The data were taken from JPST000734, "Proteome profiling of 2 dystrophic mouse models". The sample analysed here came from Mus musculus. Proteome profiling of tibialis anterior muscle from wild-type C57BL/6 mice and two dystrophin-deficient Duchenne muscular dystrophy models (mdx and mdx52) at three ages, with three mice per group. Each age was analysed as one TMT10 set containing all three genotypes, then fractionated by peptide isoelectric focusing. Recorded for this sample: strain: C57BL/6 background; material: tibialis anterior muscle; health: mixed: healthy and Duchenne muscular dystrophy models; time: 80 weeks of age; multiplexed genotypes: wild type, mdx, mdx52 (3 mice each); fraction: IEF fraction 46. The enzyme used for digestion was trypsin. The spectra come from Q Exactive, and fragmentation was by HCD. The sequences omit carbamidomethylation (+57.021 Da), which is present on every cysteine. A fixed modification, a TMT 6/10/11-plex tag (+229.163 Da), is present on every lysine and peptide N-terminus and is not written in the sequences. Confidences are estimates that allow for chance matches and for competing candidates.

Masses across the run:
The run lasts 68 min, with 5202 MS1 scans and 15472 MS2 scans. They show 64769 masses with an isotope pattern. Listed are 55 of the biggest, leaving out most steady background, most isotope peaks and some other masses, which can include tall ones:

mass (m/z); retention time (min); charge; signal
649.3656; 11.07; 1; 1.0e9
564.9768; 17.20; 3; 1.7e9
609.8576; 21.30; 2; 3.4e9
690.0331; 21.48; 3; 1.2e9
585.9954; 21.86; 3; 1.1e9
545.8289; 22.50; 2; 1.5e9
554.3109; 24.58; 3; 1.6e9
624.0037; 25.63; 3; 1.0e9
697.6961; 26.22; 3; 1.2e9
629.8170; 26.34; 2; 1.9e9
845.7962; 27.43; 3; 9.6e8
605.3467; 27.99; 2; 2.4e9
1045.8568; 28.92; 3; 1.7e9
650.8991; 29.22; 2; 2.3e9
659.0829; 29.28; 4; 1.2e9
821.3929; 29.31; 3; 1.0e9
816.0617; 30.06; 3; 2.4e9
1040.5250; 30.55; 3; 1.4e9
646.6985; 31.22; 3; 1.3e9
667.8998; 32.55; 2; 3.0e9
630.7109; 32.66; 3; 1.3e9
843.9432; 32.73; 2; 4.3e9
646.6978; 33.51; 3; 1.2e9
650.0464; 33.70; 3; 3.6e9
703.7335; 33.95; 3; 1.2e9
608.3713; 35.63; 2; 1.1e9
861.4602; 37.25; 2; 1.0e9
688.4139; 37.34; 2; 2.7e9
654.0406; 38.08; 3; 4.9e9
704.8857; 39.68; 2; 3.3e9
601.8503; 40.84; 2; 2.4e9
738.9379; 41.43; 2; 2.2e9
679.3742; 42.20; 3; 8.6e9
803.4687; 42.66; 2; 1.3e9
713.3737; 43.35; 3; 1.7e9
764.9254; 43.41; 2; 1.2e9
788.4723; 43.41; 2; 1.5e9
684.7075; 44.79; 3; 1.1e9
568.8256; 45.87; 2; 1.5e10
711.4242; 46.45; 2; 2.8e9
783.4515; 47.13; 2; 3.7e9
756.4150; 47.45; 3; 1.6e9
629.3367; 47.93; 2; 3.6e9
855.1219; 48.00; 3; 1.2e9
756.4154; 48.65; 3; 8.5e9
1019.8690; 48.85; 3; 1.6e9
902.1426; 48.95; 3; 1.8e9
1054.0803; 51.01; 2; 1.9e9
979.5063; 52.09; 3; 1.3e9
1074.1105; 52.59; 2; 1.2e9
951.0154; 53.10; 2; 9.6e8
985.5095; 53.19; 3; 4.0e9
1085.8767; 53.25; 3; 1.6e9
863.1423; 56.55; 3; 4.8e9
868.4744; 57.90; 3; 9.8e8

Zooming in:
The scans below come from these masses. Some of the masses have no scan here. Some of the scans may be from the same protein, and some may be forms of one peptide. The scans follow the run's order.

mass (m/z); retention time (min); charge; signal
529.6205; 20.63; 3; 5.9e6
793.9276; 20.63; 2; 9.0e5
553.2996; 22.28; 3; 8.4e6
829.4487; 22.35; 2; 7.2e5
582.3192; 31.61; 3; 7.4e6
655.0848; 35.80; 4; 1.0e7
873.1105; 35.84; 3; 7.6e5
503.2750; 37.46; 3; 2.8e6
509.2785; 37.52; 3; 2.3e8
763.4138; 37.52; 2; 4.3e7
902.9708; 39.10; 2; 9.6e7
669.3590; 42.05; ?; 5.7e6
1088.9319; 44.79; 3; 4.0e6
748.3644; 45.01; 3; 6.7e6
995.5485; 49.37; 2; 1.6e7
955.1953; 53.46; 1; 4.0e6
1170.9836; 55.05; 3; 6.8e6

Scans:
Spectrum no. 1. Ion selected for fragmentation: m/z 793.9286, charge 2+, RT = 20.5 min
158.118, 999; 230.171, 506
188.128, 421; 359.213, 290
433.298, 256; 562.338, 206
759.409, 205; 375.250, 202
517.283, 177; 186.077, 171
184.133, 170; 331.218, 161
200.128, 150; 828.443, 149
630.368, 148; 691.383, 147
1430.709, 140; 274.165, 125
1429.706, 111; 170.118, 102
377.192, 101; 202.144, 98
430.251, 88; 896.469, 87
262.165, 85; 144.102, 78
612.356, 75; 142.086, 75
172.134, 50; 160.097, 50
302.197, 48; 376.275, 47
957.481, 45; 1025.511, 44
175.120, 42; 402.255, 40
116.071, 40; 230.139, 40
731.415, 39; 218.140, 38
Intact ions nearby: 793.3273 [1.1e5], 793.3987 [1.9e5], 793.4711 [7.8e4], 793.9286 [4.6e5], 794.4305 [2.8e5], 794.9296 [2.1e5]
What it could be:
#1 EASLEHEEGK, firm
Protein: Myosin-4 (Myh4, Q5SX39) (or a close relative)
Ion assignments:
intact tag: 230.17
a1: 331.22
b1: 359.21
y1: 376.28
a2: 402.26
b2: 430.25
y2: 433.30
b3: 517.28
y3: 562.34
b4-H2O: 612.36
b4: 630.37
y4: 691.38
a5: 731.42
b5: 759.41
y5: 828.44
b6: 896.47
y6: 957.48
b7: 1025.51

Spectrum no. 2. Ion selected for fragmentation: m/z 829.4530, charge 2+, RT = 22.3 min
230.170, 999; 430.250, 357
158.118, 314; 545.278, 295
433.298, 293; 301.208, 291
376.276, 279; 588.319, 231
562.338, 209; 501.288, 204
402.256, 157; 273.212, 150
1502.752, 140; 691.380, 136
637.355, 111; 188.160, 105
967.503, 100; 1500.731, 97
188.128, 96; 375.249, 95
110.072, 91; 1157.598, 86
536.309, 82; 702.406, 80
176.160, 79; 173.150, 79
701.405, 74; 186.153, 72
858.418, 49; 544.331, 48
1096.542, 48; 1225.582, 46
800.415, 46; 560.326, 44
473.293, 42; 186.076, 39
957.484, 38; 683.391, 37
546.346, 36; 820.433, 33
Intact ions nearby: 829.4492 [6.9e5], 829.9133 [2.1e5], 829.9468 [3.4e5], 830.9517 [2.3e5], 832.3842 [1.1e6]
Relative to scan 1, this peptide measures about 71.05 Da heavier. The peaks in common include scan 1's y1, y2, y3, y4 and y6. Moved by the same mass: that scan's b2 to 501.29 (b3 here), b3 to 588.32 (b4 here), b4 to 701.41 (b5 here), b6 to 967.50 (b7 here), b7 to 1096.54 (b8 here).
What it could be:
#1 AEASLEHEEGK, good
Protein: Myosin-4 (Myh4, Q5SX39) (or a close relative)
Ion assignments:
H immonium: 110.07
intact tag: 230.17
a1: 273.21
b1: 301.21
y1: 376.28
a2: 402.26
b2: 430.25
y2: 433.30
a3: 473.29
b3: 501.29
y3-H2O: 544.33
a4: 560.33
y3: 562.34
b4: 588.32
b5-H2O: 683.39
y4: 691.38
b5: 701.41
parent-H2O++: 820.43
y6: 957.48
b7: 967.50
b8: 1096.54
y8: 1157.60
b9: 1225.58

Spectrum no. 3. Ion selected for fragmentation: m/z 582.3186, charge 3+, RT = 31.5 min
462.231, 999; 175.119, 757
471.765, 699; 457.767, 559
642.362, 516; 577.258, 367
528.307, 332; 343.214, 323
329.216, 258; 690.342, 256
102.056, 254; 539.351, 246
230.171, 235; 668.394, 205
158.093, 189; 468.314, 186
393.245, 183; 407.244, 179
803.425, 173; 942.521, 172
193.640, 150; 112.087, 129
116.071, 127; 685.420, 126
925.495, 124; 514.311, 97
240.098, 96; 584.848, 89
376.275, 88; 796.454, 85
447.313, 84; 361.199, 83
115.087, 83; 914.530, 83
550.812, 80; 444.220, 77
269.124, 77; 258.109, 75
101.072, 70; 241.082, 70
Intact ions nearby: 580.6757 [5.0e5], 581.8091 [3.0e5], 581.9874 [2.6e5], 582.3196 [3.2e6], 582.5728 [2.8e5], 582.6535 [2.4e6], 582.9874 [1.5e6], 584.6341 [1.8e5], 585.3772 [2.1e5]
What it could be:
#1 RVAEQELLDASER, firm
Protein: Myosin-4 (Myh4, Q5SX39)
Ion assignments:
Q immonium: 101.07
E immonium: 102.06
R-NH3 immonium: 112.09
y1-NH3: 158.09
y1: 175.12
b1++: 193.64
intact tag: 230.17
int EQ-H2O: 240.10
int EQ: 258.11
b4++: 343.21
b5++: 407.24
y4-H2O: 444.22
y4: 462.23
b2-NH3: 468.31
b6++: 471.77
b7++: 528.31
b3-NH3: 539.35
y5: 577.26
b8++: 584.85
b9++: 642.36
b4-NH3: 668.39
b4: 685.42
y6: 690.34
b5-NH3: 796.45
y7: 803.43
a6: 914.53
b6-NH3: 925.50
b6: 942.52

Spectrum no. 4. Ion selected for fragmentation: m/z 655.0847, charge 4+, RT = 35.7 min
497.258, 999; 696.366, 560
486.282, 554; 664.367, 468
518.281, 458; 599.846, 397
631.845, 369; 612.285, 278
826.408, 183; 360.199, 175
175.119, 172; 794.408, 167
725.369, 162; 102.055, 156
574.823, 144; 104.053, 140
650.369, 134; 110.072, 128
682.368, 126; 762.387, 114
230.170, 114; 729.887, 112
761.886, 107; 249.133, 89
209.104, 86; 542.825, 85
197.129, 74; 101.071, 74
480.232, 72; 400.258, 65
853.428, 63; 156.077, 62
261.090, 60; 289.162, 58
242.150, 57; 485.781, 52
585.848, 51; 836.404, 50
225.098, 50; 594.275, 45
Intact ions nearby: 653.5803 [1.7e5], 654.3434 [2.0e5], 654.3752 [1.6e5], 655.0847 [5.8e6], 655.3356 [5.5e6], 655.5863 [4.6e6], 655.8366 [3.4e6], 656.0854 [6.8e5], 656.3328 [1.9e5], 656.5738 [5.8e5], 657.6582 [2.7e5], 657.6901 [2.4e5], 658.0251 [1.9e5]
What it could be:
#1 KM[+15.9949]EGDLNEMEIQLN[+0.9840]HANR, firm
Protein: Myosin-4 (Myh4, Q5SX39) (or a close relative)
Ion assignments:
Q immonium: 101.07
E immonium: 102.06
M immonium: 104.05
H immonium: 110.07
y1: 175.12
int HA: 209.10
intact tag: 230.17
int IQ: 242.15
y4++: 249.13
int EM: 261.09
y2: 289.16
y3: 360.20
y4-NH3: 480.23
y4: 497.26
b5++: 518.28
b6++: 574.82
y5: 612.29
b7++: 631.85
b8++: 696.37
y6: 725.37
b9++: 761.89
b9++ isotope: 762.39
b10++: 826.41
y7-NH3: 836.40
y7: 853.43

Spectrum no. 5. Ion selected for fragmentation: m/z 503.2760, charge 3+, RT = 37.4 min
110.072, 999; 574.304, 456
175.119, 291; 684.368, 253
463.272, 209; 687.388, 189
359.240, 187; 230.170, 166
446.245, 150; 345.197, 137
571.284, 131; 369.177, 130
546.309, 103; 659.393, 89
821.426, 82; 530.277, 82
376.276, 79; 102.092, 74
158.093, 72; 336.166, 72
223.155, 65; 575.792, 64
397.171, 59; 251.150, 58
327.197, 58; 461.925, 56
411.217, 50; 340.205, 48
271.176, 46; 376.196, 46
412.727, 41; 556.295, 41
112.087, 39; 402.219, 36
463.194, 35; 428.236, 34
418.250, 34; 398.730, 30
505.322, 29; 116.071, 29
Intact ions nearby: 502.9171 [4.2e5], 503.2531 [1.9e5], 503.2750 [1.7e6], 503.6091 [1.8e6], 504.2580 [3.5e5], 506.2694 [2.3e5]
What it could be:
#1 DTQLHLDD[-18.0106]ALR, tentative
#2 DTQLHLD[-18.0106]DALR, tentative
Localization is not certain.
Protein: Myosin-4 (Myh4, Q5SX39) (or a close relative)
Ion assignments, taking the likeliest candidate:
H immonium: 110.07
R-NH3 immonium: 112.09
y1-NH3: 158.09
y1: 175.12
int LH-CO: 223.16
intact tag: 230.17
int LH: 251.15
y2-NH3: 271.18
b1: 345.20
y3: 359.24
int LDD[-18.0106]A: 397.17
y7++: 411.22
b5++: 412.73
a2: 418.25
b2-H2O: 428.24
b2: 446.25
int HLDD[-18.0106]: 463.19
a3: 546.31
b3-H2O: 556.30
y5: 571.28
b3: 574.30
a4: 659.39
y6: 684.37
b4: 687.39
y7: 821.43

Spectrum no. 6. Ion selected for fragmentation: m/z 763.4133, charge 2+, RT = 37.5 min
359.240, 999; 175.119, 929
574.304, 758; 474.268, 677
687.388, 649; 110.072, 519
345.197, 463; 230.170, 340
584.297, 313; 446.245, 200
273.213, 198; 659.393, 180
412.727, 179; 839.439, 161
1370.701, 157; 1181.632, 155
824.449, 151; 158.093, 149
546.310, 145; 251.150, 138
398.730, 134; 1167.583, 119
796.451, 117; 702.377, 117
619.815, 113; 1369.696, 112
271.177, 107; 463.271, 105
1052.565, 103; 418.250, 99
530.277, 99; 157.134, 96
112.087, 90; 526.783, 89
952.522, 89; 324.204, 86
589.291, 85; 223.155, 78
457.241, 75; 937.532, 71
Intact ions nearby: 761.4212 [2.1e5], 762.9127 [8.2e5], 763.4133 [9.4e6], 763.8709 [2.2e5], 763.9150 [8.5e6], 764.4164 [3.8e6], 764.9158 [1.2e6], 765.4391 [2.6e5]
What it could be:
#1 DTQLHLDDALR, firm
Protein: Myosin-4 (Myh4, Q5SX39) (or a close relative)
Ion assignments:
H immonium: 110.07
R-NH3 immonium: 112.09
y1-NH3: 158.09
y1: 175.12
int LH-CO: 223.16
intact tag: 230.17
int LH: 251.15
y2-NH3: 271.18
b1: 345.20
y3: 359.24
b5++: 412.73
a2: 418.25
b2: 446.25
y4-NH3: 457.24
y4: 474.27
b7++: 526.78
a3: 546.31
b3: 574.30
b8++: 584.30
y5: 589.29
b9++: 619.82
a4: 659.39
b4: 687.39
y6: 702.38
a5: 796.45
b5: 824.45
y7: 839.44
b6: 937.53
y8: 952.52
b7: 1052.57
b8: 1167.58
y10: 1181.63

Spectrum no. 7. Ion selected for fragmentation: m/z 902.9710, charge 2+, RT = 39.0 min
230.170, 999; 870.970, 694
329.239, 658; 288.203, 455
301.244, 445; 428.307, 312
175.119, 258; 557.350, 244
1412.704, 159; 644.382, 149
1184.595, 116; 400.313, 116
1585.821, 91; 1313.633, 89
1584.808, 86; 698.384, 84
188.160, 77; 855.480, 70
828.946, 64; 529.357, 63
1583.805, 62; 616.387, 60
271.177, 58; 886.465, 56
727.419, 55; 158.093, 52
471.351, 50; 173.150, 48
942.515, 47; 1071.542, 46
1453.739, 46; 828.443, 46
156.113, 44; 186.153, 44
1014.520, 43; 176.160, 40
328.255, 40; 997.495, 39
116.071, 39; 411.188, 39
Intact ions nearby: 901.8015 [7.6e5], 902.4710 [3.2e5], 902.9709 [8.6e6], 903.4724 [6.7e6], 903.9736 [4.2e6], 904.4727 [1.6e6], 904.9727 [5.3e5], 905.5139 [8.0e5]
What it could be:
#1 VVESM[+15.9949]QSTLD[-18.0106]AEIR, fair
#2 VVESM[+15.9949]QSTLDAE[-18.0106]IR, speculative
#3 VVESM[+15.9949]QS[-18.0106]TLDAEIR, speculative
Localization is not certain.
Protein: Myosin-4 (Myh4, Q5SX39) (or a close relative)
Ion assignments, taking the likeliest candidate:
y1-NH3: 158.09
y1: 175.12
intact tag: 230.17
y2-NH3: 271.18
y2: 288.20
a1: 301.24
b1: 329.24
a2: 400.31
int LD[-18.0106]AE: 411.19
b2: 428.31
a3: 529.36
b3: 557.35
a4: 616.39
b4: 644.38
y6: 698.38
b5-CH4SO: 727.42
b6-CH4SO: 855.48
parent-CH4SO++: 870.97
y8: 886.47
b7-CH4SO: 942.52
y9-NH3: 997.50
y9: 1014.52
y11-CH4SO: 1184.60
y12-CH4SO: 1313.63
y13-CH4SO: 1412.70
b12-CH4SO: 1453.74

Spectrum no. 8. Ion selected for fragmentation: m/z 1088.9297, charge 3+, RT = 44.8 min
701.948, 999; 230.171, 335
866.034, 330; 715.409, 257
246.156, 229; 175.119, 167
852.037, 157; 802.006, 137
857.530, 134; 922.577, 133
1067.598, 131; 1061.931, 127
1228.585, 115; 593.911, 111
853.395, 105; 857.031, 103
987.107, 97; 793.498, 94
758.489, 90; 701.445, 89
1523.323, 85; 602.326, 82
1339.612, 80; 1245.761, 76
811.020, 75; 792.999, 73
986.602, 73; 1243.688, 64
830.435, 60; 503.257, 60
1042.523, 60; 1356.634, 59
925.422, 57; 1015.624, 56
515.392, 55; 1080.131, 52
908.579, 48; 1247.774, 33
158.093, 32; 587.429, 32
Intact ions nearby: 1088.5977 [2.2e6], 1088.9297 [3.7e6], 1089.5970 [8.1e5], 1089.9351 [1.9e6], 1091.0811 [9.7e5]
What it could be:
#1 KKLETDISQIQ[+0.9840]GEM[+15.9949]EDIVQEAR, tentative
#2 KKLETDISQIQGEM[+15.9949]EDIVQEAR as its M+1 isotope, tentative
Either deamidation, or the instrument picked a heavier isotope.
Protein: Myosin-4 (Myh4, Q5SX39) (or a close relative)
Ion assignments, taking the likeliest candidate:
y1-NH3: 158.09
y1: 175.12
intact tag: 230.17
y2: 246.16
y4: 503.26
b1: 587.43
b4++: 593.91
y5: 602.33
int KLET: 701.45
b6++: 701.95
y6: 715.41
b7++: 758.49
b8-H2O++: 793.00
b8-NH3++: 793.50
b8++: 802.01
y7: 830.44
b9-H2O++: 857.03
b9-NH3++: 857.53
b9++: 866.03
b10++: 922.58
b11++: 987.11
y9-CH4SO: 1042.52
parent-CH4SO+++: 1067.60
b13++: 1080.13
y11-CH4SO: 1228.59

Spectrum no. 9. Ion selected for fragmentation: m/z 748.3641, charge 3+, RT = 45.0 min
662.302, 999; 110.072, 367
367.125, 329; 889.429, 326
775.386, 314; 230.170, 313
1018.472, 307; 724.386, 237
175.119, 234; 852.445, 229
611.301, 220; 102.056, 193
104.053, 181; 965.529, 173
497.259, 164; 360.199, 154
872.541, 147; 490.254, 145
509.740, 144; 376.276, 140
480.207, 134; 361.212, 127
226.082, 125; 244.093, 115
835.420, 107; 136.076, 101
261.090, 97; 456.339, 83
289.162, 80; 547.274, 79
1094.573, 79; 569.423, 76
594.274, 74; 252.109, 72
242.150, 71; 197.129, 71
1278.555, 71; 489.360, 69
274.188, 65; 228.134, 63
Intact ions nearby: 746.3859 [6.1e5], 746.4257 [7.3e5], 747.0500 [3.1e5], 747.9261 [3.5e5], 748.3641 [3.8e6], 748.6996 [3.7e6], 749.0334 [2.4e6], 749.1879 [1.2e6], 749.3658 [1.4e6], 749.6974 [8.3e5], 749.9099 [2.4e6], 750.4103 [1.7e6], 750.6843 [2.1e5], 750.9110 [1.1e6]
Compared with scan 4, the neutral mass is about 374.24 Da lighter. Shared peaks include scan 4's y1, y2, y3 and y4.
What it could be:
#1 MEGDLNEMEIQLNHANR, firm
Protein: Myosin-4 (Myh4, Q5SX39) (or a close relative)
Ion assignments:
E immonium: 102.06
M immonium: 104.05
H immonium: 110.07
y1: 175.12
int NE-H2O: 226.08
int LN: 228.13
intact tag: 230.17
int IQ: 242.15
int NE: 244.09
int NH: 252.11
int EM: 261.09
y2: 289.16
y3: 360.20
b1: 361.21
b2: 490.25
y4: 497.26
b3: 547.27
y5-NH3: 594.27
y5: 611.30
b4: 662.30
y6: 724.39
b5: 775.39
y7-NH3: 835.42
y7: 852.45
b6: 889.43
y8: 965.53
b7: 1018.47
y9: 1094.57
b9: 1278.56

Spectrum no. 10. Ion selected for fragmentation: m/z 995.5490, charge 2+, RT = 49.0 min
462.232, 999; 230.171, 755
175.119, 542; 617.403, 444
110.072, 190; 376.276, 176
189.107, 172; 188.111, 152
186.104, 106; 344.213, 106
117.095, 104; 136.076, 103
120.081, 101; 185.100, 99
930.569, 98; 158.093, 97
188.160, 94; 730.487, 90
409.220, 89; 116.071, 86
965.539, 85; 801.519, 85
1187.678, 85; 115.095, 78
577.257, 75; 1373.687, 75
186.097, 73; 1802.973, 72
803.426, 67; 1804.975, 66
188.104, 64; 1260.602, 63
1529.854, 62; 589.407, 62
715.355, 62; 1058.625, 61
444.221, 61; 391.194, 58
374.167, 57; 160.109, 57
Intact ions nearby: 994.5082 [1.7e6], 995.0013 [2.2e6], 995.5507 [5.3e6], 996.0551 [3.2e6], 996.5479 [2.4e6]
What it could be:
#1 SRRVAEQELLDASER as its M+2 isotope, good
Protein: Myosin-4 (Myh4, Q5SX39)
Ion assignments:
y1-NH3: 158.09
y1: 175.12
intact tag: 230.17
y3-NH3: 374.17
y3: 391.19
y4-H2O: 444.22
y4: 462.23
y5: 577.26
y7: 803.43
y11: 1260.60

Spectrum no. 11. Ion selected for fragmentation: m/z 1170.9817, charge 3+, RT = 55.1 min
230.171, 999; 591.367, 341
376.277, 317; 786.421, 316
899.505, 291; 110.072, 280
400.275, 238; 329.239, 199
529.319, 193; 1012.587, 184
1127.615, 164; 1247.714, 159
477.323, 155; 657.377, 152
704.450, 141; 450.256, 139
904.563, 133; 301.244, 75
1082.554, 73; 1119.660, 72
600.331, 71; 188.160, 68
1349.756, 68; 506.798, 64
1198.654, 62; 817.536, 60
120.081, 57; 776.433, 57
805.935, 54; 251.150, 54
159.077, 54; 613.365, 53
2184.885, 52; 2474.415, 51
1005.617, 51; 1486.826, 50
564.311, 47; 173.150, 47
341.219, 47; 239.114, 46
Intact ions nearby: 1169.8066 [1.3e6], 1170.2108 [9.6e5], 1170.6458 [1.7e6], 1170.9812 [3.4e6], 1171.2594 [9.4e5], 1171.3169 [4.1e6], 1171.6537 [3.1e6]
What it could be:
#1 VAEQELLDASERVQLLHTQ[+0.9840]NTSLINTK as its M+1 isotope, fair
#2 VAEQELLDASERVQLLHTQN[+0.9840]TSLINTK as its M+1 isotope, speculative
Protein: Myosin-4 (Myh4, Q5SX39)
Ion assignments, taking the likeliest candidate:
H immonium: 110.07
int AS: 159.08
intact tag: 230.17
int HT: 239.11
int LH: 251.15
a1: 301.24
b1: 329.24
int VQL: 341.22
y1: 376.28
b2: 400.28
y2: 477.32
b3: 529.32
y3: 591.37
b4: 657.38
y4: 704.45
b5: 786.42
y5: 817.54
b6: 899.51
y6: 904.56
y7: 1005.62
b7: 1012.59
y8: 1119.66
b8: 1127.62
b9: 1198.65
y10: 1349.76

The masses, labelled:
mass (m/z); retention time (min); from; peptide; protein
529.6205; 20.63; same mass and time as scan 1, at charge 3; EASLEHEEGK; Myh4 (or a close relative)
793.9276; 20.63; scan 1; EASLEHEEGK; Myh4 (or a close relative)
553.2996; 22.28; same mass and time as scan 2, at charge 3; AEASLEHEEGK; Myh4 (or a close relative)
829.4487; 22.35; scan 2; AEASLEHEEGK; Myh4 (or a close relative)
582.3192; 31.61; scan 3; RVAEQELLDASER; Myh4
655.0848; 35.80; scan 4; KM[+15.9949]EGDLNEMEIQLN[+0.9840]HANR; Myh4 (or a close relative)
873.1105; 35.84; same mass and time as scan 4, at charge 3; KM[+15.9949]EGDLNEMEIQLN[+0.9840]HANR; Myh4 (or a close relative)
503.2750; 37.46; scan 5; DTQLHLDD[-18.0106]ALR (site uncertain); Myh4 (or a close relative)
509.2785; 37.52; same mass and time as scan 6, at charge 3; DTQLHLDDALR; Myh4 (or a close relative)
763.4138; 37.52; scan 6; DTQLHLDDALR; Myh4 (or a close relative)
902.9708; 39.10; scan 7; VVESM[+15.9949]QSTLD[-18.0106]AEIR (site uncertain); Myh4 (or a close relative)
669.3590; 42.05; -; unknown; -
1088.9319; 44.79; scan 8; KKLETDISQIQ[+0.9840]GEM[+15.9949]EDIVQEAR (uncertain); Myh4 (or a close relative)
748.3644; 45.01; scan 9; MEGDLNEMEIQLNHANR; Myh4 (or a close relative)
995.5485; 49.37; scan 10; SRRVAEQELLDASER as its M+2 isotope; Myh4
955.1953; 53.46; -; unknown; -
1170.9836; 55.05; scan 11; VAEQELLDASERVQLLHTQ[+0.9840]NTSLINTK as its M+1 isotope (uncertain); Myh4

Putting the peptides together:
- Scans 1, 2, 3, 4, 5, 6, 7, 8, 9, 10 and 11: 10 peptides of Myosin-4 (Myh4, Q5SX39). These scans cover residues 1551-1561, 1597-1610, 1621-1638, 1656-1666 and 1702-1753 of its 1939 residues. 7 of the peptides could also come from a close relative.